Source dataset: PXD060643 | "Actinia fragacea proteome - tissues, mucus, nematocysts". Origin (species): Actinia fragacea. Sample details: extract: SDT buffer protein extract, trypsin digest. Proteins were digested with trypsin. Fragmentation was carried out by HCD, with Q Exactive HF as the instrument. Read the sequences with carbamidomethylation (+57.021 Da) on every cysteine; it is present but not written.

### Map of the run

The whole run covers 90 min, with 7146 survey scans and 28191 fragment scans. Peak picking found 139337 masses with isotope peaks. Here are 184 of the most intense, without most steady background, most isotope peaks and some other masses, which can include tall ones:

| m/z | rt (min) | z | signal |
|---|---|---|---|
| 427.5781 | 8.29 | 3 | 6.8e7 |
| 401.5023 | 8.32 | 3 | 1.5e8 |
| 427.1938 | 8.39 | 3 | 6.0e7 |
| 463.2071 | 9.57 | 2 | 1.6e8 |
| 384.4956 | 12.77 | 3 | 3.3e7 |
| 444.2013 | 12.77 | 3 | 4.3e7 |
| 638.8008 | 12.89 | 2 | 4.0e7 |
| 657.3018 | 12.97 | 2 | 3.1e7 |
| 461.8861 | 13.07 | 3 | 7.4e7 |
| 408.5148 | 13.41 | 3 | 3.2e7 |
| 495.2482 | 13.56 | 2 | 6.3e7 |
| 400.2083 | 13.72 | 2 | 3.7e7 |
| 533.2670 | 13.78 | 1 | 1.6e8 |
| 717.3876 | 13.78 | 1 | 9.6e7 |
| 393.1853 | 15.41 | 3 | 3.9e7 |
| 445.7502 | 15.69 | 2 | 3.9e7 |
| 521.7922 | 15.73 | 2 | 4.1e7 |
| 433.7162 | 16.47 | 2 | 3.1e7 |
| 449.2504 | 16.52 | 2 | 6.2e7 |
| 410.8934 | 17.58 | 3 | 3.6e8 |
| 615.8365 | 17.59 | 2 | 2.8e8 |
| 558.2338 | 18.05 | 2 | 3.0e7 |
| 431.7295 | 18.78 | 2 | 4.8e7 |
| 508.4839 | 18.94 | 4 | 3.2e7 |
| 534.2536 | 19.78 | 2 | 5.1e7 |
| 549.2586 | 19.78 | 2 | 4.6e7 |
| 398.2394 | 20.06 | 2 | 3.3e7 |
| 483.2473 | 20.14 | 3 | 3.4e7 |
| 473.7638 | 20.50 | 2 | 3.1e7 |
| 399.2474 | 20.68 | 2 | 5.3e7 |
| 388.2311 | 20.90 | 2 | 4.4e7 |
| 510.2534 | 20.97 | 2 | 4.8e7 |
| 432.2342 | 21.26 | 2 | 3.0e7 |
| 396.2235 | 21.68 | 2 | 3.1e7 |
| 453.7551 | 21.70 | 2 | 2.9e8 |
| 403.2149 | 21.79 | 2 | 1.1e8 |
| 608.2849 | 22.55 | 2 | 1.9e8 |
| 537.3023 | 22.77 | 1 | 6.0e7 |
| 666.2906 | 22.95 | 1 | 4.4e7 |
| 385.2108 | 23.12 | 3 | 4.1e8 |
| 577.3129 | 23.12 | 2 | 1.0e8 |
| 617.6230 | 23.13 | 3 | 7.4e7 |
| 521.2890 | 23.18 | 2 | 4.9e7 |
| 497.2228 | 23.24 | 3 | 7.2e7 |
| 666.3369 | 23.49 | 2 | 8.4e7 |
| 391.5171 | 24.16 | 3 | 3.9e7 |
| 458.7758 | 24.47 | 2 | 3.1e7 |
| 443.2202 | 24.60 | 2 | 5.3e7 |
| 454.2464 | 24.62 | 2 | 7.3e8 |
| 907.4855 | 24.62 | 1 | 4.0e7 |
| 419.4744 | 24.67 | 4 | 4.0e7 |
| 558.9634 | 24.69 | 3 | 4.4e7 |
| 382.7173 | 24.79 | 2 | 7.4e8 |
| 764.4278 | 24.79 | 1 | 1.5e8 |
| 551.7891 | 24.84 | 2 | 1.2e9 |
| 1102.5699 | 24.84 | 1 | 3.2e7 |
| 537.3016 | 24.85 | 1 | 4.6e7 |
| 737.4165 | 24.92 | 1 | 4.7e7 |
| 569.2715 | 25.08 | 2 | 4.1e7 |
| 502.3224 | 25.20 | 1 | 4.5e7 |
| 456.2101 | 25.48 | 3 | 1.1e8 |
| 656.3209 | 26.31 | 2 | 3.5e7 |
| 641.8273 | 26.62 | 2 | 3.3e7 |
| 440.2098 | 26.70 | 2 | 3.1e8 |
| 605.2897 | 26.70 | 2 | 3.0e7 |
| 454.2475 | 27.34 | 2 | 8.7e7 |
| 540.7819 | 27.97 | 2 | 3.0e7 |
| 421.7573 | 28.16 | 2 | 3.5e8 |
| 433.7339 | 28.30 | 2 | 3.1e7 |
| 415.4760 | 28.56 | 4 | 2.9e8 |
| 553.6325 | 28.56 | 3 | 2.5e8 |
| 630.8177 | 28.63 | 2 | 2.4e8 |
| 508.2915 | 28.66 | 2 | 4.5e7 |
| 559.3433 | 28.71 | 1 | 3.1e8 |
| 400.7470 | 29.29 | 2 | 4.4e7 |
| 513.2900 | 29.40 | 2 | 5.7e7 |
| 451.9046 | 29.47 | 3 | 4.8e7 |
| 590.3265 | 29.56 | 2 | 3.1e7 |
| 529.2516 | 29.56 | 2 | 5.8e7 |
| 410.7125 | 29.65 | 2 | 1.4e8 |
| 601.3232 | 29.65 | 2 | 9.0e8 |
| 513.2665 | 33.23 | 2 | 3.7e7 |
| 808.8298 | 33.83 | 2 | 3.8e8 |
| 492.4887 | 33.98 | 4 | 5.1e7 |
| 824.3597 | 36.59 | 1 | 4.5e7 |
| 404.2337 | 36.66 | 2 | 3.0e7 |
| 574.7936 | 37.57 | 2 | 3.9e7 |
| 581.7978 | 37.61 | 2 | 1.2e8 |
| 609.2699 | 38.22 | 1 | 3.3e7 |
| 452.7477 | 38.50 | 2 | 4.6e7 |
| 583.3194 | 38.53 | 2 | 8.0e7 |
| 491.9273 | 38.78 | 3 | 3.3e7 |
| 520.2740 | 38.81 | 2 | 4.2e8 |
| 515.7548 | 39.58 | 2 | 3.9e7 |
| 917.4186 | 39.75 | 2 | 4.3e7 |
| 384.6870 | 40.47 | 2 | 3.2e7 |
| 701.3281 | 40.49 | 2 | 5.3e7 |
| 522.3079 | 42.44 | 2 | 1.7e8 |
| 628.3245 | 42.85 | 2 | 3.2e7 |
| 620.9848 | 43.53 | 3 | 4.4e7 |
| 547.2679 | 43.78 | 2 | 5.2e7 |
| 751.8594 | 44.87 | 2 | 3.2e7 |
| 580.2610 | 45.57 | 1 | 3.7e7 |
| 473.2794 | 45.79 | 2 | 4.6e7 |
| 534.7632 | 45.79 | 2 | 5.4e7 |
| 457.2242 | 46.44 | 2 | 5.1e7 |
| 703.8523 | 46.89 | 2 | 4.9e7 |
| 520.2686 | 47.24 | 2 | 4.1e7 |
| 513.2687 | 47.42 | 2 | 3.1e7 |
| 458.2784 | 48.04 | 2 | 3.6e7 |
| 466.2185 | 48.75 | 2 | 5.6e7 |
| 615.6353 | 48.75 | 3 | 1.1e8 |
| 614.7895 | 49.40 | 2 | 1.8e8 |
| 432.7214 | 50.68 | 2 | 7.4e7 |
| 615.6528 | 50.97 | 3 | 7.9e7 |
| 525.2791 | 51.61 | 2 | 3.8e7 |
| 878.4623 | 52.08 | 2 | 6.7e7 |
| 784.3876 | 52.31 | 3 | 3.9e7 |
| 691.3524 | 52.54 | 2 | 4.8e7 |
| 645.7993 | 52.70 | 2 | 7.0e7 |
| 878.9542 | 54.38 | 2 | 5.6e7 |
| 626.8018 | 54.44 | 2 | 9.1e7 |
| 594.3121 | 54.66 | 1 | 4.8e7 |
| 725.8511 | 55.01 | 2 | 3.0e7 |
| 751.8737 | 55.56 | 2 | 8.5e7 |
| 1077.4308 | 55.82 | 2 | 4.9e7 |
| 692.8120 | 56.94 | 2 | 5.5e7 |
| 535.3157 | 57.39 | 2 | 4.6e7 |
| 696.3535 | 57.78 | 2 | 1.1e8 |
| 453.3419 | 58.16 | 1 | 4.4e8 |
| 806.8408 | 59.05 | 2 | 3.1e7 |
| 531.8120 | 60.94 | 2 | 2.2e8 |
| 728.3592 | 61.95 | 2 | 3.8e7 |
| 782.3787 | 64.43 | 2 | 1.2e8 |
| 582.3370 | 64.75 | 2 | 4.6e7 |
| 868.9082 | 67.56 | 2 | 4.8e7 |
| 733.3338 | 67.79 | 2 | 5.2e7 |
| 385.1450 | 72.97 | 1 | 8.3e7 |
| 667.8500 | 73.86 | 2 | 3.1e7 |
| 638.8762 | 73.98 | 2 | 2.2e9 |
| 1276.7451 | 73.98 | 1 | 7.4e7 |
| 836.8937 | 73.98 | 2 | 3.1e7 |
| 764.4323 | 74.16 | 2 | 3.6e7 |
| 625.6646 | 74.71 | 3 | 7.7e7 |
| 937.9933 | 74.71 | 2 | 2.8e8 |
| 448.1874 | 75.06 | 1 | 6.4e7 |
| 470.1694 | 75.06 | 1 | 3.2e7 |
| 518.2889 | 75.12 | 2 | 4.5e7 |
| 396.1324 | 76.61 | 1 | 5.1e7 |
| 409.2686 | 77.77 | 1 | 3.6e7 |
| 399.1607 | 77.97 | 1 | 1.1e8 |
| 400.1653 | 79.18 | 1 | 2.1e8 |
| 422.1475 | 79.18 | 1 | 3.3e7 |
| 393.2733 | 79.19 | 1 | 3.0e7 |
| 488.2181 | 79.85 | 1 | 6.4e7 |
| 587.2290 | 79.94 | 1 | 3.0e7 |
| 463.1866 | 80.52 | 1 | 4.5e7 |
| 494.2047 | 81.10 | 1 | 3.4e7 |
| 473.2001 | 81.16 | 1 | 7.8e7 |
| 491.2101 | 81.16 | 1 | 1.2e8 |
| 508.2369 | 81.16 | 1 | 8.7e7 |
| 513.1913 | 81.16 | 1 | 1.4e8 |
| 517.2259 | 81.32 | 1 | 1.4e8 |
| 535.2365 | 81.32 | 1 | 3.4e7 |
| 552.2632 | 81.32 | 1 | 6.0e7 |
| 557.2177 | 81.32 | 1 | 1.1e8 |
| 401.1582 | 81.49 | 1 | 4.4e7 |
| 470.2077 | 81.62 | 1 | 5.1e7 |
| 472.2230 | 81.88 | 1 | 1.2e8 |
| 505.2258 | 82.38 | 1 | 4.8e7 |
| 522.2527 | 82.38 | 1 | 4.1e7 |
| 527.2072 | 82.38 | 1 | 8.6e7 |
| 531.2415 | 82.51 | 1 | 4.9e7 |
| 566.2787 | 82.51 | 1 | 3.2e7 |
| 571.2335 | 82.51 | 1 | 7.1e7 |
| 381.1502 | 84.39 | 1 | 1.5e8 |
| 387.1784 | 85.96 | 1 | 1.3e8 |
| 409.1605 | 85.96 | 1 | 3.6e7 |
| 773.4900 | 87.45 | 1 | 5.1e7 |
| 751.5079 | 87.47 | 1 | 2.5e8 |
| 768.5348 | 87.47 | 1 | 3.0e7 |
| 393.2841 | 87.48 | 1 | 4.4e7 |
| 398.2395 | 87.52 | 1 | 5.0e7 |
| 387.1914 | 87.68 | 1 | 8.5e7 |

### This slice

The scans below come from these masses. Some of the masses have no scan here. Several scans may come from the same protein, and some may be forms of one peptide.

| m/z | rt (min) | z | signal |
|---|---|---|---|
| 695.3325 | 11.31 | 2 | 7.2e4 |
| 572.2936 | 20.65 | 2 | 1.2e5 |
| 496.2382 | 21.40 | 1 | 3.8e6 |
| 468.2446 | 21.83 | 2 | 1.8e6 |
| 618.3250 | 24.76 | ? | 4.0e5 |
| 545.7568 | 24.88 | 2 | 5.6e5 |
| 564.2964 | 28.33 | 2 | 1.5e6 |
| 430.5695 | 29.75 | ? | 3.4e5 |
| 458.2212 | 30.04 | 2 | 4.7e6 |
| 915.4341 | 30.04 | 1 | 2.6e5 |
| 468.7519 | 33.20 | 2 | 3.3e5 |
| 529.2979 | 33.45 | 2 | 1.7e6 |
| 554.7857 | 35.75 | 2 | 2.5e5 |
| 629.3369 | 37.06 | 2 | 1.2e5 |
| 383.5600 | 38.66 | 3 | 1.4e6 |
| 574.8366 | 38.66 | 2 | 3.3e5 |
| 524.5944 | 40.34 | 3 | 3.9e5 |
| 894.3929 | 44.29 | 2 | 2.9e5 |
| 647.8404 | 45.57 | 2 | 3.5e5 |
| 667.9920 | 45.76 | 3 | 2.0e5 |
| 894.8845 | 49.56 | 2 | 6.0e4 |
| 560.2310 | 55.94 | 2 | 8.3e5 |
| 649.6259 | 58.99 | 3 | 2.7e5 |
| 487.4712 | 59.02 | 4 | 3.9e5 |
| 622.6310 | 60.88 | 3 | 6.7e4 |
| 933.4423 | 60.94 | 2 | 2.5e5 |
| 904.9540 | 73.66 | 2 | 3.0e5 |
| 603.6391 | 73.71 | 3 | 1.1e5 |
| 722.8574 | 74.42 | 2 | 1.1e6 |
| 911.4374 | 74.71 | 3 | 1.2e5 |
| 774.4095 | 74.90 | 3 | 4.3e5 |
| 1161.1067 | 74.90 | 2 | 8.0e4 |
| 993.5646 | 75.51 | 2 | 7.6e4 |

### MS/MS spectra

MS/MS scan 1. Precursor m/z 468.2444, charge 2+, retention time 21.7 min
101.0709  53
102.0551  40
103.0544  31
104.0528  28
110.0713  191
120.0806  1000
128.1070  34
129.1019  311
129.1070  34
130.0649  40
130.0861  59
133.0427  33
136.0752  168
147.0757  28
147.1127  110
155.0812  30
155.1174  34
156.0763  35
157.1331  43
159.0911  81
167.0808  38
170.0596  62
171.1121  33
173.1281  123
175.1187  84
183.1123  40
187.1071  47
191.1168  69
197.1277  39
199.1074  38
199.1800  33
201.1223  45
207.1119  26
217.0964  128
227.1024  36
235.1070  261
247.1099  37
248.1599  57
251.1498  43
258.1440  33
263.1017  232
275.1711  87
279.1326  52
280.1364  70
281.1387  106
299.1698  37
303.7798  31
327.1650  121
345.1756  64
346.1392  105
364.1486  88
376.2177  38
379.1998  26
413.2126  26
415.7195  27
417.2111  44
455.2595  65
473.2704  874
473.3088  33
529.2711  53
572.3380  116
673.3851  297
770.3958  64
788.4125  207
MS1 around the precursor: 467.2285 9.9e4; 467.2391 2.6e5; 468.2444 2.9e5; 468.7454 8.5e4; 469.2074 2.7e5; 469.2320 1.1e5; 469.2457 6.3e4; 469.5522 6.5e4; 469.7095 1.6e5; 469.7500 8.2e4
Putative peptide: FDTVPTGAK (very high)
Source protein: Carbonic anhydrase (LOC116293598, A0A6P8HPC0, Actinia tenebrosa)
Ions assigned: [(120.0806, "immonium F"), (473.2704, "y5"), (129.1019, "y1-18"), (673.3851, "y7"), (235.1070, "a2"), (263.1017, "b2"), (788.4125, "y8"), (327.1650, "internal PTGA"), (572.3380, "y6"), (147.1127, "y1"), (346.1392, "b3-18"), (364.1486, "b3"), (275.1711, "y3"), (455.2595, "y5-18"), (770.3958, "y8-18"), (130.0861, "y1-17"), (201.1223, "y2-17"), (197.1277, "internal VP"), (376.2177, "y4"), (199.1074, "internal PT"), (171.1121, "internal PT-28"), (258.1440, "y3-17")]

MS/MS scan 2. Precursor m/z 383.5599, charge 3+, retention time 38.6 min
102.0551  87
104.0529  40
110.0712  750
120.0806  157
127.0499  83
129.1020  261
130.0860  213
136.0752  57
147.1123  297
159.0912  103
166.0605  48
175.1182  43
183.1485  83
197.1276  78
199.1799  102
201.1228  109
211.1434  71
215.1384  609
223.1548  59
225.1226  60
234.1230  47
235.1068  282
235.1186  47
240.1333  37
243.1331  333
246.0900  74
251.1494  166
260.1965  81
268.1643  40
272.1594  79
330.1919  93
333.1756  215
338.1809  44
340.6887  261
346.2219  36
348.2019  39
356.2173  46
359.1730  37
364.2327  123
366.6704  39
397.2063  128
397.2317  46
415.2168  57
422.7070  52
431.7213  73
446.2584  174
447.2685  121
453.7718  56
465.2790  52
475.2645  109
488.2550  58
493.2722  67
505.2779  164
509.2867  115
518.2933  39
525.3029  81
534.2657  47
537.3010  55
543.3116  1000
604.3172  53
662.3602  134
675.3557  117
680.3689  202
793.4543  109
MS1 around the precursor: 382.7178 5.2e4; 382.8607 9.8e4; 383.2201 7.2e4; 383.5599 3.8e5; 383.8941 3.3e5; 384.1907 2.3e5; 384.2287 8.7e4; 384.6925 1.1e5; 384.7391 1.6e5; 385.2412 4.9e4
Putative peptide: IELLHPLGEK (very high)
Source protein: Methylmalonyl-CoA epimerase, mitochondrial (LOC116306131, A0A6P8J344, Actinia tenebrosa)
Ions assigned: [(543.3116, "y5"), (110.0712, "immonium H"), (215.1384, "a2"), (243.1331, "b2"), (147.1123, "y1"), (129.1020, "y1-18"), (340.6887, "y6^2"), (333.1756, "y3"), (130.0860, "y1-17"), (680.3689, "y6"), (446.2584, "y4"), (251.1494, "internal LH"), (662.3602, "y6-18"), (397.2063, "internal PLGE"), (364.2327, "internal LLH"), (509.2867, "y9-18^2"), (793.4543, "y7"), (102.0551, "immonium E"), (183.1485, "internal PL-28"), (525.3029, "y5-18"), (272.1594, "y5^2"), (211.1434, "internal PL"), (493.2722, "internal ELLH"), (225.1226, "b2-18"), (223.1548, "internal LH-28"), (453.7718, "y8^2"), (235.1186, "internal HP"), (356.2173, "b3"), (397.2317, "y7^2"), (268.1643, "internal PLG"), (348.2019, "internal LHP"), (518.2933, "y9^2")]

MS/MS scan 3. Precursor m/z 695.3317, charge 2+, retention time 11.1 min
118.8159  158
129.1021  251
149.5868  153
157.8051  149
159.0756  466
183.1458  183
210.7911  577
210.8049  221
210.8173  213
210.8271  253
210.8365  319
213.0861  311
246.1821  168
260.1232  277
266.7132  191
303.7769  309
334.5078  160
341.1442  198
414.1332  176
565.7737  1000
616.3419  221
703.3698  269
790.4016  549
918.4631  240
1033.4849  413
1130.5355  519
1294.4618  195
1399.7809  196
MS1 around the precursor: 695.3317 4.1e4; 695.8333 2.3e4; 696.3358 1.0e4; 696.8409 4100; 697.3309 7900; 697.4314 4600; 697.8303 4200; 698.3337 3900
Putative peptide: TGMPDPSSGQNAVK with an M+1 precursor (high)
Source protein: Uncharacterized protein LOC116305864 (LOC116305864, A0A6P8J0K9, Actinia tenebrosa)
Ions assigned: [(790.4016, "y8"), (159.0756, "b2"), (703.3698, "y7"), (129.1021, "y1-18"), (616.3419, "y6"), (246.1821, "y2")]

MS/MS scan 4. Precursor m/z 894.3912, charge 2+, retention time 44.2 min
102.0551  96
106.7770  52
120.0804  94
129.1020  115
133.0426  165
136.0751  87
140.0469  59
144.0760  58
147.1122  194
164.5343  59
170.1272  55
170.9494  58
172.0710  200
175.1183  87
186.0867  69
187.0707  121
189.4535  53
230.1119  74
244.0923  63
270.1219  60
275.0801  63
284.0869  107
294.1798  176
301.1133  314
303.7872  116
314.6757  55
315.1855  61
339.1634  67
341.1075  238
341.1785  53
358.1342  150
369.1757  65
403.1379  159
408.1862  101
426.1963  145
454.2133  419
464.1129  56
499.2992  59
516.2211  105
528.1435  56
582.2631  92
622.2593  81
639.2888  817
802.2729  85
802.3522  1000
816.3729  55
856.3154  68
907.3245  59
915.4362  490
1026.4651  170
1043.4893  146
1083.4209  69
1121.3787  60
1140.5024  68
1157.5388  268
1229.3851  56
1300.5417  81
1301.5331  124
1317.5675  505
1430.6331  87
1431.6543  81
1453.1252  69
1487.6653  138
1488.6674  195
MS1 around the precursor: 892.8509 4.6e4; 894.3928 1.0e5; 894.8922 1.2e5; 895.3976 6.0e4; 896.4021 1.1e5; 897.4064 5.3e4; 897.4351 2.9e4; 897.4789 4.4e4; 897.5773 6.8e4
Putative peptide: NGEGLCNQIYGQCFK (very high)
Source protein: Riboflavin-binding protein-like (LOC116308411, A0A6P8J4S3, Actinia tenebrosa)
Ions assigned: [(802.3522, "y6"), (639.2888, "y5"), (1317.5675, "y10"), (915.4362, "y7"), (454.2133, "y3"), (301.1133, "b3"), (1157.5388, "y9"), (341.1075, "b4-17"), (172.0710, "b2"), (1488.6674, "y12 13C"), (147.1122, "y1"), (294.1798, "y2"), (1026.4651, "y8-17"), (133.0426, "immonium C(cam)"), (403.1379, "internal CNQ"), (358.1342, "b4"), (1043.4893, "y8"), (1487.6653, "y12"), (187.0707, "internal GE"), (129.1020, "y1-18"), (284.0869, "b3-17"), (516.2211, "internal LCNQ"), (102.0551, "immonium E"), (120.0804, "immonium F"), (582.2631, "y4"), (136.0751, "immonium Y"), (622.2593, "y5-17"), (1300.5417, "y10-17"), (186.0867, "internal GQ"), (1140.5024, "y9-17"), (856.3154, "b8-17"), (275.0801, "internal CN"), (244.0923, "internal GEG"), (144.0760, "a2")]

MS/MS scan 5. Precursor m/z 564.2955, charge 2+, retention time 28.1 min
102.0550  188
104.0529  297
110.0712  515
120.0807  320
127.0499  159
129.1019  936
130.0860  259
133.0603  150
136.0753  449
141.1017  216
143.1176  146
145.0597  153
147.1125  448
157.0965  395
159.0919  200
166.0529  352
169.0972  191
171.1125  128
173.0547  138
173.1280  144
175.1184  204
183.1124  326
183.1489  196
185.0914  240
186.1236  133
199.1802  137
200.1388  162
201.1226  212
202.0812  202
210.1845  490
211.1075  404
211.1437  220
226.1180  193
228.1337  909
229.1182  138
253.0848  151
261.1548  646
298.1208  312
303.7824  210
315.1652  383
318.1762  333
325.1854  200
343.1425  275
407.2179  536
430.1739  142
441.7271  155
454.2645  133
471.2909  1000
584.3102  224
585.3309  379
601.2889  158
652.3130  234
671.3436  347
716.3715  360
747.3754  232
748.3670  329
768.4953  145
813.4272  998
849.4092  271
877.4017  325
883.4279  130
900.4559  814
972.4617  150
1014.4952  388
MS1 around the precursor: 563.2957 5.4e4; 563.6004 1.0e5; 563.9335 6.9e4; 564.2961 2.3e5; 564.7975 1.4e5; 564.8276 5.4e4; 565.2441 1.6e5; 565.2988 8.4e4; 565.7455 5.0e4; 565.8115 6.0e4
Putative peptide: INSPMNPINK (very high)
Source protein: Endothelin-converting enzyme 1-like isoform X1 (LOC116293597, A0A6P8HWF2, Actinia tenebrosa)
Ions assigned: [(471.2909, "y4"), (813.4272, "y7"), (129.1019, "y1-18"), (228.1337, "b2"), (900.4559, "y8"), (261.1548, "y2"), (407.2179, "y7^2"), (147.1125, "y1"), (211.1075, "b2-17"), (157.0965, "internal SP-28"), (1014.4952, "y9"), (315.1652, "b3"), (585.3309, "y5"), (716.3715, "y6"), (104.0529, "immonium M"), (343.1425, "internal PMN"), (130.0860, "y1-17"), (185.0914, "internal SP"), (211.1437, "internal PI"), (202.0812, "internal NS"), (325.1854, "internal NPI"), (183.1489, "internal PI-28"), (200.1388, "a2"), (441.7271, "y8-18^2"), (430.1739, "internal NSPM"), (454.2645, "y4-17"), (883.4279, "y8-17")]

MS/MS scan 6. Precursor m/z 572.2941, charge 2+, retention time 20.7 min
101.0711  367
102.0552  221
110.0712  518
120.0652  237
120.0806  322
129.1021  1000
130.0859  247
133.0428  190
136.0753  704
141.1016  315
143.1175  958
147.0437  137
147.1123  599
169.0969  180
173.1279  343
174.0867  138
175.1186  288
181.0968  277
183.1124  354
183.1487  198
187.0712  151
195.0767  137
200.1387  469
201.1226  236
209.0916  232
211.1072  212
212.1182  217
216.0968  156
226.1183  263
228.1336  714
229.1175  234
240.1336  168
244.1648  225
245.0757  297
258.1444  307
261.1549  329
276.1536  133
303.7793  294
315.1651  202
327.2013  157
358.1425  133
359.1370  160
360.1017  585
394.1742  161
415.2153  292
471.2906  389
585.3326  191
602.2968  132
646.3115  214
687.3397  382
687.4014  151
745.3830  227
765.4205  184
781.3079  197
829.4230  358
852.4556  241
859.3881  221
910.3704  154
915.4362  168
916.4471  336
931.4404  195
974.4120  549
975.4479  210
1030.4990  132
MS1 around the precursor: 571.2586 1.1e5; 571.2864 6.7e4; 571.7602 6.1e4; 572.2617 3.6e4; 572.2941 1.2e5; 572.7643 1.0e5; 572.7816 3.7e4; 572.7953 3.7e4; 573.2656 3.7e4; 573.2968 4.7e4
Against scan 5, this peptide measures about 16.00 Da heavier. The peaks in common include scan 5's b2, b3, y1, y2, y4 and y5. Shifted by that mass, divided by the ion's charge: scan 5's y7 to 829.4230, y7^2 to 415.2153, y8 to 916.4471, y9 to 1030.4990.
Putative peptide: INSPM[Oxidation]NPINK (very high)
Source protein: Endothelin-converting enzyme 1-like isoform X1 (LOC116293597, A0A6P8HWF2, Actinia tenebrosa)
Ions assigned: [(129.1021, "y1-18"), (228.1336, "b2"), (147.1123, "y1"), (200.1387, "a2"), (471.2906, "y4"), (829.4230, "y7"), (916.4471, "y8"), (261.1549, "y2"), (415.2153, "y7^2"), (130.0859, "y1-17"), (852.4556, "y8-64"), (211.1072, "b2-17"), (315.1651, "b3"), (585.3326, "y5"), (765.4205, "y7-64"), (359.1370, "internal PM[Oxidation]N"), (1030.4990, "y9")]

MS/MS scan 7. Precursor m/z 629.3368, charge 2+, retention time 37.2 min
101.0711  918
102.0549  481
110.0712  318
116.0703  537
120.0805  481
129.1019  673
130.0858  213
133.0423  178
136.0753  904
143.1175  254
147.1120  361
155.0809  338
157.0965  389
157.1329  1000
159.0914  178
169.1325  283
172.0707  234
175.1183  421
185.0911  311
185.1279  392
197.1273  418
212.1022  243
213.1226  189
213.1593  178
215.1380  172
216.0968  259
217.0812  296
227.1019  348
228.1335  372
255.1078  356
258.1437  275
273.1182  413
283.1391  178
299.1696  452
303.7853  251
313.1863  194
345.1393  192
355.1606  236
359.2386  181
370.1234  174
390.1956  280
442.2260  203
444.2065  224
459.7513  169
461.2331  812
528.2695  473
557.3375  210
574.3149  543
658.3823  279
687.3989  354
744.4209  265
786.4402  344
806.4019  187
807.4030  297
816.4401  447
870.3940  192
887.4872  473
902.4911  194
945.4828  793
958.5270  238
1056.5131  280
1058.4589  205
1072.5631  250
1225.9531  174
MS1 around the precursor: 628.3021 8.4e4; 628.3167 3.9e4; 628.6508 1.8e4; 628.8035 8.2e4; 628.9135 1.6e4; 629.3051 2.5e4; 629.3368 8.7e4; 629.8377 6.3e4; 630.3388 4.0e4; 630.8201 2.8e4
Putative peptide: ALQEELLANEK (very high)
Source protein: Switch-associated protein 70-like (LOC116303334, A0A6P8IQN5, Actinia tenebrosa)
Ions assigned: [(157.1329, "a2"), (101.0711, "immonium Q"), (461.2331, "y4"), (945.4828, "y8"), (129.1019, "y1-18"), (574.3149, "y5"), (102.0549, "immonium E"), (528.2695, "y9-18^2"), (299.1696, "internal LAN"), (816.4401, "y7"), (185.1279, "b2"), (147.1120, "y1"), (687.3989, "y6"), (390.1956, "y3"), (1056.5131, "y9-17"), (258.1437, "y2-18"), (444.2065, "y4-17"), (130.0858, "y1-17"), (442.2260, "b4"), (313.1863, "b3")]

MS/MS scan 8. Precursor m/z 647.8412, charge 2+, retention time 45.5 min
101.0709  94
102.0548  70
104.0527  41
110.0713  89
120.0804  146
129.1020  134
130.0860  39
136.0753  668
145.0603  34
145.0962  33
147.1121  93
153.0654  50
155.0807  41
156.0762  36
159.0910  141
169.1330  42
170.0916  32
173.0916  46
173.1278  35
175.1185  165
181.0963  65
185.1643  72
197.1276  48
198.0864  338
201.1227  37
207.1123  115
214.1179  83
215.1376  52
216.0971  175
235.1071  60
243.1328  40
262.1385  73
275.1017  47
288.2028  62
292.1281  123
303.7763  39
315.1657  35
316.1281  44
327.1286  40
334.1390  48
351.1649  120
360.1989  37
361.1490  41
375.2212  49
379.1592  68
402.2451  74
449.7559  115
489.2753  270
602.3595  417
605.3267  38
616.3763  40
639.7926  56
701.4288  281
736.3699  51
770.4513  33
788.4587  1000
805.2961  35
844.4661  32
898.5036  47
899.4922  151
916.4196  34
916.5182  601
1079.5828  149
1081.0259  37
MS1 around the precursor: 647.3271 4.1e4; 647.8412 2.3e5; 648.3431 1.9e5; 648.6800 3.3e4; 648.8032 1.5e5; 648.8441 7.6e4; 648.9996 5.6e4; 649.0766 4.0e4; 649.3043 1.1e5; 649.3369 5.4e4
Putative peptide: GSAYQSVLSNIR (very high)
Source protein: Uncharacterized protein LOC116294985 (LOC116294985, A0A6P8I0Y9, Actinia tenebrosa)
Ions assigned: [(788.4587, "y7"), (136.0753, "immonium Y"), (916.5182, "y8"), (602.3595, "y5"), (198.0864, "b3-18"), (701.4288, "y6"), (489.2753, "y4"), (216.0971, "b3"), (175.1185, "y1"), (899.4922, "y8-17"), (1079.5828, "y9"), (292.1281, "internal YQ"), (351.1649, "a4"), (449.7559, "y8-18^2"), (207.1123, "internal AY-28"), (101.0709, "immonium Q"), (402.2451, "y3"), (379.1592, "b4"), (288.2028, "y2"), (235.1071, "internal AY"), (898.5036, "y8-18"), (361.1490, "b4-18"), (201.1227, "internal LS"), (173.1278, "internal LS-28"), (315.1657, "internal QSV"), (145.0603, "b2"), (770.4513, "y7-18")]

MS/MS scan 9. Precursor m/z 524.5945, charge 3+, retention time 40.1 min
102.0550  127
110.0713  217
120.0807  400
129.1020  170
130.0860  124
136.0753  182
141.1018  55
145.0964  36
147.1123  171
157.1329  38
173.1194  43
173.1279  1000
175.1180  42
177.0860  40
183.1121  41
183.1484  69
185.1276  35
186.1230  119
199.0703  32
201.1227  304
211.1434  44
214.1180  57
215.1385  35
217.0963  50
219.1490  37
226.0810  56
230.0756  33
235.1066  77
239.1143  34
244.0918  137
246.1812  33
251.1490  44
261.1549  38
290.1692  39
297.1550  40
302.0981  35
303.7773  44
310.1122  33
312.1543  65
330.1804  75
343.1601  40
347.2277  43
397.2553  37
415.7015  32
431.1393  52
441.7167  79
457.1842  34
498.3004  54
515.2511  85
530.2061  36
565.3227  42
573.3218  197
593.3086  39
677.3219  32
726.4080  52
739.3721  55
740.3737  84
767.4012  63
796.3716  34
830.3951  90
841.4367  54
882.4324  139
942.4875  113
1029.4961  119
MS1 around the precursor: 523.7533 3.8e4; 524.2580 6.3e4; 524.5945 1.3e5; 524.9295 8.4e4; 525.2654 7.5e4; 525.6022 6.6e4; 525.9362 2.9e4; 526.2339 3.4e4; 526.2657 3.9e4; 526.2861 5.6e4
Putative peptide: SLENVFN[Deamidated]GHPESLK (very high)
Source protein: Uncharacterized protein LOC116294985 (LOC116294985, A0A6P8I0Y9, Actinia tenebrosa)
Ions assigned: [(173.1279, "a2"), (120.0807, "immonium F"), (201.1227, "b2"), (110.0713, "immonium H"), (573.3218, "y5"), (147.1123, "y1"), (129.1020, "y1-18"), (882.4324, "y8"), (244.0918, "internal EN"), (102.0550, "immonium E"), (130.0860, "y1-17"), (1029.4961, "y9"), (186.1230, "internal NV-28"), (515.2511, "y9^2"), (441.7167, "y8^2"), (312.1543, "b3-18"), (767.4012, "y7"), (214.1180, "internal NV"), (226.0810, "internal EN-18"), (347.2277, "y3"), (183.1121, "b2-18"), (343.1601, "internal ENV"), (457.1842, "internal FN[Deamidated]GH"), (310.1122, "internal N[Deamidated]GH"), (677.3219, "y12-18^2")]

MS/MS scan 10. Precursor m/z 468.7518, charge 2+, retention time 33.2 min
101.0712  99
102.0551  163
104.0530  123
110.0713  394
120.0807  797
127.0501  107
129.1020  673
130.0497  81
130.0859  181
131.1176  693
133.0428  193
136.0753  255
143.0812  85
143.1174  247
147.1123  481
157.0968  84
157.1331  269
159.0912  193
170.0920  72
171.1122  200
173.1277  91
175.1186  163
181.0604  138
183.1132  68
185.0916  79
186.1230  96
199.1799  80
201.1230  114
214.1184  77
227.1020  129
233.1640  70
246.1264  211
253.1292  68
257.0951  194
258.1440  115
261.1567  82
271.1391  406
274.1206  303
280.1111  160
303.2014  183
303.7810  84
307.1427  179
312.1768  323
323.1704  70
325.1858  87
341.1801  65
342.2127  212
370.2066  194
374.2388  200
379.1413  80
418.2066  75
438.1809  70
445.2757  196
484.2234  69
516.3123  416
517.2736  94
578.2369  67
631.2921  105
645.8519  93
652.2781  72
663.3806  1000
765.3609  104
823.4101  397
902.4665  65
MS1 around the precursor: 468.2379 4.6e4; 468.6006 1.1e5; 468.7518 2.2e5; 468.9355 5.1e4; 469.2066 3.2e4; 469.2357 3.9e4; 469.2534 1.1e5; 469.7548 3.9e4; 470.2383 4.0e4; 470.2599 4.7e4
Putative peptide: LCFAAAGVK (very high)
Source protein: Uncharacterized protein LOC116290139 (LOC116290139, A0A6P8H980, Actinia tenebrosa)
Ions assigned: [(663.3806, "y7"), (120.0807, "immonium F"), (129.1020, "y1-18"), (147.1123, "y1"), (516.3123, "y6"), (271.1391, "internal AAAG"), (823.4101, "y8"), (274.1206, "b2"), (246.1264, "a2"), (374.2388, "y4"), (445.2757, "y5"), (133.0428, "immonium C(cam)"), (303.2014, "y3"), (130.0859, "y1-17"), (379.1413, "internal CFA"), (214.1184, "internal AAA")]

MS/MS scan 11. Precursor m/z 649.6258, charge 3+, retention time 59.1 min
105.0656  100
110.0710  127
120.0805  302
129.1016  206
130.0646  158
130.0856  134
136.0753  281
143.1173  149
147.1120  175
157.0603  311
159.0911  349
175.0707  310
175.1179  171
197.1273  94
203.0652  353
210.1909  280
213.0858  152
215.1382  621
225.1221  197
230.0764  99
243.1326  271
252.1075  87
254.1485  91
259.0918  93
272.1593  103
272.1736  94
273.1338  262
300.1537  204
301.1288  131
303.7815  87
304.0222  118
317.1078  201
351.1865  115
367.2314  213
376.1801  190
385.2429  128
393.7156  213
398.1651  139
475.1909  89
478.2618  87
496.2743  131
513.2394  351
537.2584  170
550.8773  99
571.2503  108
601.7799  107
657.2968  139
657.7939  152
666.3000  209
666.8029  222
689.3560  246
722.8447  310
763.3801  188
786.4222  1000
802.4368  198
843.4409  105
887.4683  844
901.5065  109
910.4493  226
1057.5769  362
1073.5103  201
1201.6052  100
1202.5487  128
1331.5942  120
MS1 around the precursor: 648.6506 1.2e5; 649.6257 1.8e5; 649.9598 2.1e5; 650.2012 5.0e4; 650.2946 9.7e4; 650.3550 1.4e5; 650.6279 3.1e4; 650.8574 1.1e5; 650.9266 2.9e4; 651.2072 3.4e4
Putative peptide: SDNWLEEYFLHHNDK (very high)
Source protein: Riboflavin-binding protein-like (LOC116308411, A0A6P8J4S3, Actinia tenebrosa)
Ions assigned: [(203.0652, "b2"), (513.2394, "y4"), (159.0911, "immonium W"), (722.8447, "y11^2"), (175.0707, "a2"), (120.0805, "immonium F"), (136.0753, "immonium Y"), (910.4493, "y7"), (666.8029, "y10^2 13C"), (666.3000, "y10^2"), (129.1016, "y1-18"), (1073.5103, "y8"), (317.1078, "b3"), (376.1801, "y3"), (763.3801, "y6"), (147.1120, "y1"), (537.2584, "y8^2"), (657.7939, "y10-17^2"), (657.2968, "y10-18^2"), (130.0856, "y1-17"), (1202.5487, "y9"), (110.0710, "immonium H"), (1331.5942, "y10"), (601.7799, "y9^2")]

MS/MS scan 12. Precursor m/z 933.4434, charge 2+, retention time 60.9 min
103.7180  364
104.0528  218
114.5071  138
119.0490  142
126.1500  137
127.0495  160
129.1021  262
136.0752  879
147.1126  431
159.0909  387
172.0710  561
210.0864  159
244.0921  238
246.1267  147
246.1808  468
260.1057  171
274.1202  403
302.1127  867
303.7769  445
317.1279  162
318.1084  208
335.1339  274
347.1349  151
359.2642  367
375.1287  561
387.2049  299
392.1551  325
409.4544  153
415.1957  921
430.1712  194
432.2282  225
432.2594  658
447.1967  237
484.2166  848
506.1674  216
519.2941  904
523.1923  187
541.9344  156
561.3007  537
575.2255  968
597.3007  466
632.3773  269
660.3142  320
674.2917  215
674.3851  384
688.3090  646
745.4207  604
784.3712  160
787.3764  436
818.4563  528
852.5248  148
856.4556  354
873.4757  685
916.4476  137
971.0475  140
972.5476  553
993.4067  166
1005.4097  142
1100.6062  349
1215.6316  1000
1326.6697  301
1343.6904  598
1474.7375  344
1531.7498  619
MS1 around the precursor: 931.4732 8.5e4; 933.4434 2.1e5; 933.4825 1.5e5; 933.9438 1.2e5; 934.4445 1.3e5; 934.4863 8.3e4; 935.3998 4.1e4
Putative peptide: GNYGMQDQVQALEWVK (very high)
Source protein: Uncharacterized protein LOC116305864 (LOC116305864, A0A6P8J0K9, Actinia tenebrosa)
Ions assigned: [(1215.6316, "y10"), (415.1957, "internal EWV"), (136.0752, "immonium Y"), (873.4757, "y7"), (432.2594, "y3"), (1531.7498, "y13"), (745.4207, "y6"), (1343.6904, "y11"), (172.0710, "b2"), (375.1287, "b4-17"), (972.5476, "y8"), (561.3007, "y4"), (246.1808, "y2"), (147.1126, "y1"), (159.0909, "immonium W"), (674.3851, "y5"), (856.4556, "y7-17"), (1100.6062, "y9"), (1474.7375, "y12"), (392.1551, "b4"), (1326.6697, "y11-17"), (335.1339, "b3"), (129.1021, "y1-18"), (244.0921, "internal QD"), (104.0528, "immonium M"), (506.1674, "b5-17"), (318.1084, "b3-17"), (523.1923, "b5"), (260.1057, "internal MQ"), (993.4067, "b9"), (317.1279, "internal GMQ")]

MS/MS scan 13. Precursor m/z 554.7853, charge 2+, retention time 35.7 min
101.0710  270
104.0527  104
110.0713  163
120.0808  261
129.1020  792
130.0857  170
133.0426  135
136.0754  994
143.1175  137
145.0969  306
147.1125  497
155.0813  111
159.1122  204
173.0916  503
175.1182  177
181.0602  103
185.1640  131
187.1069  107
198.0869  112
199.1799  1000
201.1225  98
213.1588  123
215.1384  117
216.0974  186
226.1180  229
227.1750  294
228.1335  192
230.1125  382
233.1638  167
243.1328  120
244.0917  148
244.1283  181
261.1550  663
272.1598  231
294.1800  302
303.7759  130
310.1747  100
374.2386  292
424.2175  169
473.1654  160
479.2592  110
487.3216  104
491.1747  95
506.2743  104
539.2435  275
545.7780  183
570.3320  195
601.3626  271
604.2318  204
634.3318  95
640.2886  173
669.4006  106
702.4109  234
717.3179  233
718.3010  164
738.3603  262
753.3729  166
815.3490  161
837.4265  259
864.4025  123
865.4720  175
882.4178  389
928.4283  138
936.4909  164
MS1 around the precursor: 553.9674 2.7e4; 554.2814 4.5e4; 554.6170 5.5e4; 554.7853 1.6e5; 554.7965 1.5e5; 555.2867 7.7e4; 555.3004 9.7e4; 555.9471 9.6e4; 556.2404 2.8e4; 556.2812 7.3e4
Putative peptide: ENYTNLINK (very high)
Source protein: Uncharacterized protein LOC116307485 (LOC116307485, A0A6P8J6V5, Actinia tenebrosa)
Ions assigned: [(136.0754, "immonium Y"), (129.1020, "y1-18"), (261.1550, "y2"), (147.1125, "y1"), (374.2386, "y3"), (601.3626, "y5"), (702.4109, "y6"), (717.3179, "b6-18"), (604.2318, "b5-18"), (216.0974, "a2"), (545.7780, "precursor-18^2"), (244.1283, "y2-17"), (865.4720, "y7"), (130.0857, "y1-17"), (718.3010, "b6-17"), (244.0917, "b2"), (487.3216, "y4"), (491.1747, "b4-17")]

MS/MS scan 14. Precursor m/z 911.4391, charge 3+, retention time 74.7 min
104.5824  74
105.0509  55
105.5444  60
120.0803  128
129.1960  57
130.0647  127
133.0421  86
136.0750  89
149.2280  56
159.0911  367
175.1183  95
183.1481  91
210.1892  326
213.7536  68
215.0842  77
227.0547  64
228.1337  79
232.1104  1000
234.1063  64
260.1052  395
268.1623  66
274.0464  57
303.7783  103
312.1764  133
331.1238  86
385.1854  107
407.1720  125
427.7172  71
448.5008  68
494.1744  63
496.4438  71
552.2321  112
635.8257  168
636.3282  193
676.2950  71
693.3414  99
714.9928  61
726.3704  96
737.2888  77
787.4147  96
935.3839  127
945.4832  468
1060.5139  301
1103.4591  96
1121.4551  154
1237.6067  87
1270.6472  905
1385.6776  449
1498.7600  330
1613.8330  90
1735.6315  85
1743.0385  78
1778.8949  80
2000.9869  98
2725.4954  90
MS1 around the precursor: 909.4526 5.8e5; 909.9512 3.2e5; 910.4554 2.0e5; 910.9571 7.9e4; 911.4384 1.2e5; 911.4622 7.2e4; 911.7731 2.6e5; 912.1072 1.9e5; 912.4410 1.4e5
Putative peptide: CVFTDNPTWIIDPIDGTTNFIHR (very high)
Source protein: Inositol-1-monophosphatase (LOC116296610, A0A6P8I709, Actinia tenebrosa)
Ions assigned: [(232.1104, "a2"), (1270.6472, "y11"), (945.4832, "y8"), (1385.6776, "y12"), (260.1052, "b2"), (159.0911, "immonium W"), (1498.7600, "y13"), (1060.5139, "y9"), (636.3282, "y11^2 13C"), (635.8257, "y11^2"), (1121.4551, "b9"), (312.1764, "y2"), (120.0803, "immonium F"), (935.3839, "b8"), (407.1720, "b3"), (385.1854, "internal PTW"), (693.3414, "y12^2"), (787.4147, "y6"), (1103.4591, "b9-18"), (175.1183, "y1"), (331.1238, "internal TDN"), (133.0421, "a1"), (737.2888, "b6")]

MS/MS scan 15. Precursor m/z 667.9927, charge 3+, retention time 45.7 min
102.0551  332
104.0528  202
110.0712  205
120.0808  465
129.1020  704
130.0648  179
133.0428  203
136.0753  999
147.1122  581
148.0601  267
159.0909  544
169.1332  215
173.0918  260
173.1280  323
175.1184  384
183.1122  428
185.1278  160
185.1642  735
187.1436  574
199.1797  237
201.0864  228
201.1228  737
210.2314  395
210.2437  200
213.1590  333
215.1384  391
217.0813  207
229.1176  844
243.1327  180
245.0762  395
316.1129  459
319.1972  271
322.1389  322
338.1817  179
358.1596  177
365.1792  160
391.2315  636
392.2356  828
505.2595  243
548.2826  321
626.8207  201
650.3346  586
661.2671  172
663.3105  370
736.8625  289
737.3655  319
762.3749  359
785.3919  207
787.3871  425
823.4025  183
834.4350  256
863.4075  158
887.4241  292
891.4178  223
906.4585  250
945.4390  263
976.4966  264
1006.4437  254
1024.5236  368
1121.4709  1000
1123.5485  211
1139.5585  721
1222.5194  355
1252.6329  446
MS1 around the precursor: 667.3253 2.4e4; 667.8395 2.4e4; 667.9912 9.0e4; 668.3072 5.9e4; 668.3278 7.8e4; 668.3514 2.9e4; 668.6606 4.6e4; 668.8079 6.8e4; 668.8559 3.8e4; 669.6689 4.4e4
Putative peptide: LN[Deamidated]EATGYIDYDKLGETAK (very high)
Source protein: Serine hydroxymethyltransferase (LOC116295461, A0A6P8HUZ8, Actinia tenebrosa)
Ions assigned: [(136.0753, "immonium Y"), (229.1176, "b2"), (201.1228, "a2"), (1139.5585, "y10"), (129.1020, "y1-18"), (147.1122, "y1"), (316.1129, "internal N[Deamidated]EA"), (1252.6329, "y11"), (787.3871, "y14^2"), (1024.5236, "y9"), (102.0551, "immonium E"), (322.1389, "internal TGY"), (737.3655, "y13^2 13C"), (887.4241, "y16^2"), (736.8625, "y13^2"), (319.1972, "y3"), (505.2595, "y5"), (626.8207, "y11^2"), (358.1596, "b3"), (863.4075, "b8")]

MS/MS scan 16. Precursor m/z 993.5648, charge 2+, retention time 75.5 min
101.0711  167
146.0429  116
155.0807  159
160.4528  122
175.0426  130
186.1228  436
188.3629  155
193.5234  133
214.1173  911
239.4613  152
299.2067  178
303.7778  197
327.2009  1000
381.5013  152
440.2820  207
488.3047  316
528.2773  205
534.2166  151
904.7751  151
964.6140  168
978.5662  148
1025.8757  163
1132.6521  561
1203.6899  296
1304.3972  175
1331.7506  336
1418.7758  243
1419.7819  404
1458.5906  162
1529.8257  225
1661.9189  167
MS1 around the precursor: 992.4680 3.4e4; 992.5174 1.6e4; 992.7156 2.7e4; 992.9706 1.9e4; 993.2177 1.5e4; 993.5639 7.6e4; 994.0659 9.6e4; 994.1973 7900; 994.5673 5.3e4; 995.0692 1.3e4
Putative peptide: NVILQSGAAPALYTVLLDK (high)
Source protein: Uncharacterized protein LOC116305864 (LOC116305864, A0A6P8J0K9, Actinia tenebrosa)
Ions assigned: [(327.2009, "b3"), (214.1173, "b2"), (1132.6521, "y10"), (186.1228, "a2"), (1419.7819, "y14 13C"), (1331.7506, "y13"), (488.3047, "y4"), (1203.6899, "y11"), (1418.7758, "y14"), (440.2820, "b4"), (299.2067, "a3"), (101.0711, "immonium Q")]

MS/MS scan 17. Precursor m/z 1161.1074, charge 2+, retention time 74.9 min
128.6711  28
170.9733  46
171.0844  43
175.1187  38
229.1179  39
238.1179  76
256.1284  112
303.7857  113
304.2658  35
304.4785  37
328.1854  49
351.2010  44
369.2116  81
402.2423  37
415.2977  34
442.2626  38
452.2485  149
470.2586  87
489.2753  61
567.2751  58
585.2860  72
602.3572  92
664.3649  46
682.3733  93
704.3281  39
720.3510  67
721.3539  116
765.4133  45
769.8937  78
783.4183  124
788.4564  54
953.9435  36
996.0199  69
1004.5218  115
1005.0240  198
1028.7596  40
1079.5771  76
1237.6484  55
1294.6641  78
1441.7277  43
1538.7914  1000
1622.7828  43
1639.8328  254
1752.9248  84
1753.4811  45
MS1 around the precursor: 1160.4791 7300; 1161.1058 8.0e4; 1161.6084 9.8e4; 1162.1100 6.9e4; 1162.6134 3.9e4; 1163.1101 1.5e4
Against scan 8, this peptide measures about 1026.53 Da heavier. The peaks in common include scan 8's y1, y3, y4, y5, y7 and y9.
Putative peptide: IVDPGTLSPFGSAYQSVLSNIR (very high)
Source protein: Uncharacterized protein LOC116294985 (LOC116294985, A0A6P8I0Y9, Actinia tenebrosa)
Ions assigned: [(1538.7914, "y14"), (783.4183, "b8"), (256.1284, "internal PGT"), (602.3572, "y5"), (369.2116, "internal PGTL"), (769.8937, "y14^2"), (1294.6641, "y12"), (238.1179, "internal PGT-18"), (1079.5771, "y9"), (489.2753, "y4"), (1237.6484, "y11"), (788.4564, "y7"), (328.1854, "b3"), (765.4133, "b8-18"), (1441.7277, "y13"), (175.1187, "y1"), (402.2423, "y3")]

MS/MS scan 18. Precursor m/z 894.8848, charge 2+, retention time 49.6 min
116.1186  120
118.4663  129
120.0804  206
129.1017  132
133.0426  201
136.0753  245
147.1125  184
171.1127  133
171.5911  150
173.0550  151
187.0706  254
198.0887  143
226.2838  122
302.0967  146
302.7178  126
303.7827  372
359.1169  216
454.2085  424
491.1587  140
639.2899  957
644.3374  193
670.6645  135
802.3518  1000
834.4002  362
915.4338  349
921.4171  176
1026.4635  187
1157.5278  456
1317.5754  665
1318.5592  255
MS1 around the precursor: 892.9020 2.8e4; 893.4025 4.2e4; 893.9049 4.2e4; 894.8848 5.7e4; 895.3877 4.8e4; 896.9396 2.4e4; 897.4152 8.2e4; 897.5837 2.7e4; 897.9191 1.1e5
Relative to scan 4, the neutral mass is about 0.99 Da heavier. The peaks in common include scan 4's y1, y3, y5, y6, y7, y9 and y10. Moved by the same mass: scan 4's b2 to 173.0550, b3 to 302.0967, b4 to 359.1169.
Putative peptide: N[Deamidated]GEGLCNQIYGQCFK (very high)
Source protein: Riboflavin-binding protein-like (LOC116308411, A0A6P8J4S3, Actinia tenebrosa)
Ions assigned: [(802.3518, "y6"), (639.2899, "y5"), (1317.5754, "y10"), (1157.5278, "y9"), (454.2085, "y3"), (915.4338, "y7"), (187.0706, "internal GE"), (136.0753, "immonium Y"), (359.1169, "b4"), (120.0804, "immonium F"), (133.0426, "immonium C(cam)"), (1026.4635, "y8-17"), (147.1125, "y1"), (173.0550, "b2"), (302.0967, "b3"), (171.1127, "internal GL"), (129.1017, "y1-18")]

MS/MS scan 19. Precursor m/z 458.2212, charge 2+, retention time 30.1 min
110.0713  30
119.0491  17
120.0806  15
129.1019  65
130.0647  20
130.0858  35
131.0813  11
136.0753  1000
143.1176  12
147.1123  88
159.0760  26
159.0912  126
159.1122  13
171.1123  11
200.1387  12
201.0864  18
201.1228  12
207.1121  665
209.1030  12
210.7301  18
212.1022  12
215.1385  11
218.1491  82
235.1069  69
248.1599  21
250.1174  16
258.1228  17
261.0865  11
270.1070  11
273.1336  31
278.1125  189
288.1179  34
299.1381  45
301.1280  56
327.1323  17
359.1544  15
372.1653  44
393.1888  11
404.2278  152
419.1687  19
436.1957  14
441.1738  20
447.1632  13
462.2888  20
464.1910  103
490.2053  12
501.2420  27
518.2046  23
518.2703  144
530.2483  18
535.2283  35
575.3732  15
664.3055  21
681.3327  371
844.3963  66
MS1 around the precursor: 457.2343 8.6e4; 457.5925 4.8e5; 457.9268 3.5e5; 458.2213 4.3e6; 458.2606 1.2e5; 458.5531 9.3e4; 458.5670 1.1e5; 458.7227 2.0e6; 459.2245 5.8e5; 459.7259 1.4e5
Putative peptide: AYYNWAK (very high)
Source protein: Endothelin-converting enzyme 1-like isoform X1 (LOC116293597, A0A6P8HWF2, Actinia tenebrosa)
Ions assigned: [(136.0753, "immonium Y"), (207.1121, "a2"), (681.3327, "y5"), (278.1125, "internal YN"), (404.2278, "y3"), (518.2703, "y4"), (159.0912, "immonium W"), (464.1910, "internal YNW"), (147.1123, "y1"), (218.1491, "y2"), (235.1069, "b2"), (844.3963, "y6"), (129.1019, "y1-18"), (301.1280, "internal NW"), (299.1381, "internal YY-28"), (372.1653, "internal NWA"), (535.2283, "internal YNWA"), (130.0858, "y1-17"), (273.1336, "internal NW-28"), (501.2420, "y4-17"), (664.3055, "y5-17"), (441.1738, "internal YYN"), (258.1228, "internal WA"), (327.1323, "internal YY"), (250.1174, "internal YN-28"), (200.1387, "y2-18"), (201.1228, "y2-17")]

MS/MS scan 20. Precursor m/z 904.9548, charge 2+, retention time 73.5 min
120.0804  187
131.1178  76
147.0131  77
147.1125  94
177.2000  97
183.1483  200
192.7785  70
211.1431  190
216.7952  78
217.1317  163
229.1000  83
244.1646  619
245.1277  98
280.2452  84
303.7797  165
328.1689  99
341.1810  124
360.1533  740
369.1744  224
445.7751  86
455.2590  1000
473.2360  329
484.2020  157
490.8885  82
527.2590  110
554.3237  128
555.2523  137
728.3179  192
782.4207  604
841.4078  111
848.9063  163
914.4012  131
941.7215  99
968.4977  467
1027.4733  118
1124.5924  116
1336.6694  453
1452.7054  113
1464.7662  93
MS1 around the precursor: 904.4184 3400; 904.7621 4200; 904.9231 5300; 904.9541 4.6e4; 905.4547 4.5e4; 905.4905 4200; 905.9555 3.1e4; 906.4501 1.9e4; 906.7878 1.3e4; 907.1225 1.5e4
Putative peptide: IPFDPDGVWPMVPNPK (very high)
Source protein: Uncharacterized protein LOC116294985 (LOC116294985, A0A6P8I0Y9, Actinia tenebrosa)
Ions assigned: [(455.2590, "y4"), (360.1533, "internal PFD"), (244.1646, "y2"), (782.4207, "y7"), (968.4977, "y8"), (1336.6694, "y12"), (473.2360, "b4"), (369.1744, "internal PDGV"), (183.1483, "a2"), (211.1431, "b2"), (120.0804, "immonium F"), (217.1317, "internal PF-28"), (555.2523, "internal PDGVW"), (554.3237, "y5"), (341.1810, "y3-17"), (1027.4733, "b9"), (1124.5924, "y10"), (841.4078, "b8"), (328.1689, "internal PMV"), (245.1277, "internal PF"), (147.1125, "y1"), (229.1000, "internal PM")]

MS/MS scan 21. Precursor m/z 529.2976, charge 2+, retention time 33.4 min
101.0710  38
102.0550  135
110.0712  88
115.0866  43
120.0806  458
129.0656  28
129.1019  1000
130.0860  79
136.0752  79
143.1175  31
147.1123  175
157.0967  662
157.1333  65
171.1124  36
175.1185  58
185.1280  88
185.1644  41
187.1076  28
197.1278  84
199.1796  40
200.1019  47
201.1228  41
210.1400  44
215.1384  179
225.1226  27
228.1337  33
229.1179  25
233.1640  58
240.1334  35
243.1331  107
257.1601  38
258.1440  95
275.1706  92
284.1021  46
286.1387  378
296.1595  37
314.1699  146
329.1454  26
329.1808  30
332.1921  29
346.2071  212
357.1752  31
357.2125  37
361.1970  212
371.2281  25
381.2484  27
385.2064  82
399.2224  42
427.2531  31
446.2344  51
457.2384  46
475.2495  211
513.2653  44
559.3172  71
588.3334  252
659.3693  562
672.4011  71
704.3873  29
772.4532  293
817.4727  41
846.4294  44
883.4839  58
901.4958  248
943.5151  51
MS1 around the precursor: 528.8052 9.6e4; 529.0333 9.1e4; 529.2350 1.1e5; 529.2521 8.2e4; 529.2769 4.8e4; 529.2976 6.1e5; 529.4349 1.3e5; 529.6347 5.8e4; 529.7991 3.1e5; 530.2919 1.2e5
Putative peptide: GVEIALEAQK (very high)
Source protein: Serine hydroxymethyltransferase (LOC116295461, A0A6P8HUZ8, Actinia tenebrosa)
Ions assigned: [(129.1019, "a2"), (157.0967, "b2"), (659.3693, "y6"), (286.1387, "b3"), (772.4532, "y7"), (588.3334, "y5"), (901.4958, "y8"), (346.2071, "y3"), (475.2495, "y4"), (215.1384, "internal EI-28"), (147.1123, "y1"), (314.1699, "internal EIA"), (102.0550, "immonium E"), (243.1331, "internal EI"), (258.1440, "a3"), (275.1706, "y2"), (185.1280, "internal IA"), (385.2064, "internal ALEA"), (130.0860, "y1-17"), (157.1333, "internal IA-28"), (883.4839, "y8-18"), (200.1019, "internal AQ"), (457.2384, "y4-18"), (399.2224, "b4"), (201.1228, "internal VE-28"), (101.0710, "immonium Q"), (257.1601, "y2-18"), (296.1595, "internal EIA-18"), (427.2531, "internal EIAL"), (329.1808, "y3-17"), (225.1226, "internal EI-18"), (329.1454, "internal EAQ"), (229.1179, "internal VE"), (371.2281, "a4")]

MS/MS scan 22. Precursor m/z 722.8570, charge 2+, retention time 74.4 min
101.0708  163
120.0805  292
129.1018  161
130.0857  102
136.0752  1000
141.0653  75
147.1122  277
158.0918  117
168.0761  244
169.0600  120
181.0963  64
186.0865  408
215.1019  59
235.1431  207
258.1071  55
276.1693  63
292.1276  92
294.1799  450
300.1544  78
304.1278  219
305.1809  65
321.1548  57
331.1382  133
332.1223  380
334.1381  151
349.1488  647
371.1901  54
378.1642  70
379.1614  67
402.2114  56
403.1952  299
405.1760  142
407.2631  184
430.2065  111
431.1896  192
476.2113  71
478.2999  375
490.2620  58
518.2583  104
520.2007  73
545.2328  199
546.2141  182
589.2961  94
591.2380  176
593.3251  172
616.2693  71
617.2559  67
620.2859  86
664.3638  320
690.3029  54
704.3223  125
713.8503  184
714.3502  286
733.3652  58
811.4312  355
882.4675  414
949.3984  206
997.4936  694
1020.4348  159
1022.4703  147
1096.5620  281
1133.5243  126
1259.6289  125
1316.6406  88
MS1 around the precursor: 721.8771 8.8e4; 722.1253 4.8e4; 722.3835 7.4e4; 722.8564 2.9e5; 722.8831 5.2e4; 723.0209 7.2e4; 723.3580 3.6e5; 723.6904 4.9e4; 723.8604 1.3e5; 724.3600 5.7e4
Putative peptide: QGYVDAFADALFK (very high)
Source protein: Uncharacterized protein LOC116305864 (LOC116305864, A0A6P8J0K9, Actinia tenebrosa)
Ions assigned: [(136.0752, "immonium Y"), (997.4936, "y9"), (349.1488, "b3"), (294.1799, "y2"), (882.4675, "y8"), (186.0865, "b2"), (332.1223, "b3-17"), (478.2999, "y4"), (811.4312, "y7"), (664.3638, "y6"), (120.0805, "immonium F"), (714.3502, "precursor-18^2 13C"), (1096.5620, "y10"), (147.1122, "y1"), (168.0761, "b2-18"), (949.3984, "b9-18"), (545.2328, "b5-18"), (431.1896, "b4-17"), (713.8503, "precursor-18^2"), (407.2631, "y3"), (546.2141, "b5-17"), (593.3251, "y5"), (101.0708, "a1"), (129.1018, "y1-18"), (1020.4348, "b10-18"), (334.1381, "internal DAF"), (405.1760, "internal DAFA"), (331.1382, "b3-18"), (1133.5243, "b11-18"), (1259.6289, "y11"), (169.0600, "b2-17"), (158.0918, "a2"), (430.2065, "b4-18"), (130.0857, "y1-17"), (1316.6406, "y12"), (300.1544, "internal DAL"), (616.2693, "b6-18"), (378.1642, "internal YVD"), (617.2559, "b6-17"), (276.1693, "y2-18"), (215.1019, "internal VD"), (321.1548, "a3"), (258.1071, "internal ADA"), (371.1901, "internal ADAL")]

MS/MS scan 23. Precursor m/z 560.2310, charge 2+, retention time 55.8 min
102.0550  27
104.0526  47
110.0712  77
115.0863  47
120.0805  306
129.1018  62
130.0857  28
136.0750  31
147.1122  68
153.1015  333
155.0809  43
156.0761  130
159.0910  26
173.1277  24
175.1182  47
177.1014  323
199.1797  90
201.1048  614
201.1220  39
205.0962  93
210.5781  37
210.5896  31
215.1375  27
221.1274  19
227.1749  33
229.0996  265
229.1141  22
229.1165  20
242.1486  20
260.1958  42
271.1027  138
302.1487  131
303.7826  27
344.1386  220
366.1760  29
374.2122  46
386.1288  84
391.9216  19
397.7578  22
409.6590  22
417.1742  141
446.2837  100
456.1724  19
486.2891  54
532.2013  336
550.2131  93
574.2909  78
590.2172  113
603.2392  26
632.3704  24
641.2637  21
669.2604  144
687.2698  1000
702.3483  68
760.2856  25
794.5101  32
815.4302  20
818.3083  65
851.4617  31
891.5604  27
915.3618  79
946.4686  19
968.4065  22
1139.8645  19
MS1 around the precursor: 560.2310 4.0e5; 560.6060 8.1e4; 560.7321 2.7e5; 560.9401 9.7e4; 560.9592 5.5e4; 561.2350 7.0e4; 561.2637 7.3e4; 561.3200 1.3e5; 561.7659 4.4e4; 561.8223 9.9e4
Putative peptide: GFPMPGFDDH (very high)
Source protein: Serine hydroxymethyltransferase (LOC116295461, A0A6P8HUZ8, Actinia tenebrosa)
Ions assigned: [(687.2698, "y6"), (201.1048, "internal PM-28"), (532.2013, "internal PGFDD"), (177.1014, "a2"), (120.0805, "immonium F"), (229.0996, "internal PM"), (344.1386, "y6^2"), (669.2604, "y6-18"), (417.1742, "internal PGFD"), (271.1027, "y2"), (302.1487, "b3"), (156.0761, "y1"), (590.2172, "y5"), (205.0962, "b2"), (386.1288, "y3"), (915.3618, "y8"), (110.0712, "immonium H"), (818.3083, "y7"), (104.0526, "immonium M"), (155.0809, "internal PG"), (409.6590, "y7^2")]

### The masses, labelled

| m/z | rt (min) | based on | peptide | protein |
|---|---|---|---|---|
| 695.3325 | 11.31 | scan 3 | TGMPDPSSGQNAVK with an M+1 precursor | Uncharacterized protein LOC116305864 (A0A6P8J0K9) |
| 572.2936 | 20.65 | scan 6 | INSPM[Oxidation]NPINK | Endothelin-converting enzyme 1-like isoform X1 (A0A6P8HWF2) |
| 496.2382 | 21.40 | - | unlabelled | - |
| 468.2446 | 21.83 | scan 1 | FDTVPTGAK | Carbonic anhydrase (A0A6P8HPC0) |
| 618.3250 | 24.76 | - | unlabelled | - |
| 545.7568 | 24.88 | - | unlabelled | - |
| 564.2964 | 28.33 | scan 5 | INSPMNPINK | Endothelin-converting enzyme 1-like isoform X1 (A0A6P8HWF2) |
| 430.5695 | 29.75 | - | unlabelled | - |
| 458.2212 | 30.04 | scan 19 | AYYNWAK | Endothelin-converting enzyme 1-like isoform X1 (A0A6P8HWF2) |
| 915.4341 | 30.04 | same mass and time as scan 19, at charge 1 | AYYNWAK | Endothelin-converting enzyme 1-like isoform X1 (A0A6P8HWF2) |
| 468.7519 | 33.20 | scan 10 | LCFAAAGVK | Uncharacterized protein LOC116290139 (A0A6P8H980) |
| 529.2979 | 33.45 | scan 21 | GVEIALEAQK | Serine hydroxymethyltransferase (A0A6P8HUZ8) |
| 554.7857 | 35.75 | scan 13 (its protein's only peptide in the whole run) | ENYTNLINK | Uncharacterized protein LOC116307485 (A0A6P8J6V5) (rests on one peptide) |
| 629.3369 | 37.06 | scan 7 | ALQEELLANEK | Switch-associated protein 70-like (A0A6P8IQN5) |
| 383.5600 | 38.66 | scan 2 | IELLHPLGEK | Methylmalonyl-CoA epimerase, mitochondrial (A0A6P8J344) |
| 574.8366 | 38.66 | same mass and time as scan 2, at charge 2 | IELLHPLGEK | Methylmalonyl-CoA epimerase, mitochondrial (A0A6P8J344) |
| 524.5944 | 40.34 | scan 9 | SLENVFN[Deamidated]GHPESLK | Uncharacterized protein LOC116294985 (A0A6P8I0Y9) |
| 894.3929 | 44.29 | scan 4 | NGEGLCNQIYGQCFK | Riboflavin-binding protein-like (A0A6P8J4S3) |
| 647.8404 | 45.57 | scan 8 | GSAYQSVLSNIR | Uncharacterized protein LOC116294985 (A0A6P8I0Y9) |
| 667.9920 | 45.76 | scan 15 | LN[Deamidated]EATGYIDYDKLGETAK | Serine hydroxymethyltransferase (A0A6P8HUZ8) |
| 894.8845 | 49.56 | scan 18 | N[Deamidated]GEGLCNQIYGQCFK | Riboflavin-binding protein-like (A0A6P8J4S3) |
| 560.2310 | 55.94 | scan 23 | GFPMPGFDDH | Serine hydroxymethyltransferase (A0A6P8HUZ8) |
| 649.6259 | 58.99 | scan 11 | SDNWLEEYFLHHNDK | Riboflavin-binding protein-like (A0A6P8J4S3) |
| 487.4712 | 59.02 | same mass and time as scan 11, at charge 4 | SDNWLEEYFLHHNDK | Riboflavin-binding protein-like (A0A6P8J4S3) |
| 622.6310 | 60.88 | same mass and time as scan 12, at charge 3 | GNYGMQDQVQALEWVK | Uncharacterized protein LOC116305864 (A0A6P8J0K9) |
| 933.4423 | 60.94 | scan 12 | GNYGMQDQVQALEWVK | Uncharacterized protein LOC116305864 (A0A6P8J0K9) |
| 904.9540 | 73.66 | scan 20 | IPFDPDGVWPMVPNPK | Uncharacterized protein LOC116294985 (A0A6P8I0Y9) |
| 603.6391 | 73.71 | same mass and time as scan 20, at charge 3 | IPFDPDGVWPMVPNPK | Uncharacterized protein LOC116294985 (A0A6P8I0Y9) |
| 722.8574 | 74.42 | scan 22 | QGYVDAFADALFK | Uncharacterized protein LOC116305864 (A0A6P8J0K9) |
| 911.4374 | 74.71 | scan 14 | CVFTDNPTWIIDPIDGTTNFIHR | Inositol-1-monophosphatase (A0A6P8I709) |
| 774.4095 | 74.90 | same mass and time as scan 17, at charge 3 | IVDPGTLSPFGSAYQSVLSNIR | Uncharacterized protein LOC116294985 (A0A6P8I0Y9) |
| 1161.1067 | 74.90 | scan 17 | IVDPGTLSPFGSAYQSVLSNIR | Uncharacterized protein LOC116294985 (A0A6P8I0Y9) |
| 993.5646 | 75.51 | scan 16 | NVILQSGAAPALYTVLLDK | Uncharacterized protein LOC116305864 (A0A6P8J0K9) |

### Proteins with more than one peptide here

- Scans 3, 12, 16 and 22: 4 peptides of Uncharacterized protein LOC116305864 (LOC116305864, A0A6P8J0K9, Actinia tenebrosa). These scans cover residues 105-120, 160-178, 322-334 and 419-432 of its 1116 residues.
- Scans 4, 11 and 18: 2 peptides of Riboflavin-binding protein-like (LOC116308411, A0A6P8J4S3, Actinia tenebrosa). These scans cover residues 29-43 and 61-75 of its 102 residues.
- Scans 5, 6 and 19: 2 peptides of Endothelin-converting enzyme 1-like isoform X1 (LOC116293597, A0A6P8HWF2, Actinia tenebrosa). These scans cover residues 438-444 and 515-524 of its 535 residues.
- Scans 8, 9, 17 and 20: 4 peptides of Uncharacterized protein LOC116294985 (LOC116294985, A0A6P8I0Y9, Actinia tenebrosa). These scans cover residues 196-217, 999-1014 and 1041-1054 of its 1095 residues.
- Scans 15, 21 and 23: 3 peptides of Serine hydroxymethyltransferase (LOC116295461, A0A6P8HUZ8, Actinia tenebrosa). These scans cover residues 187-204, 441-450 and 486-495 of its 495 residues.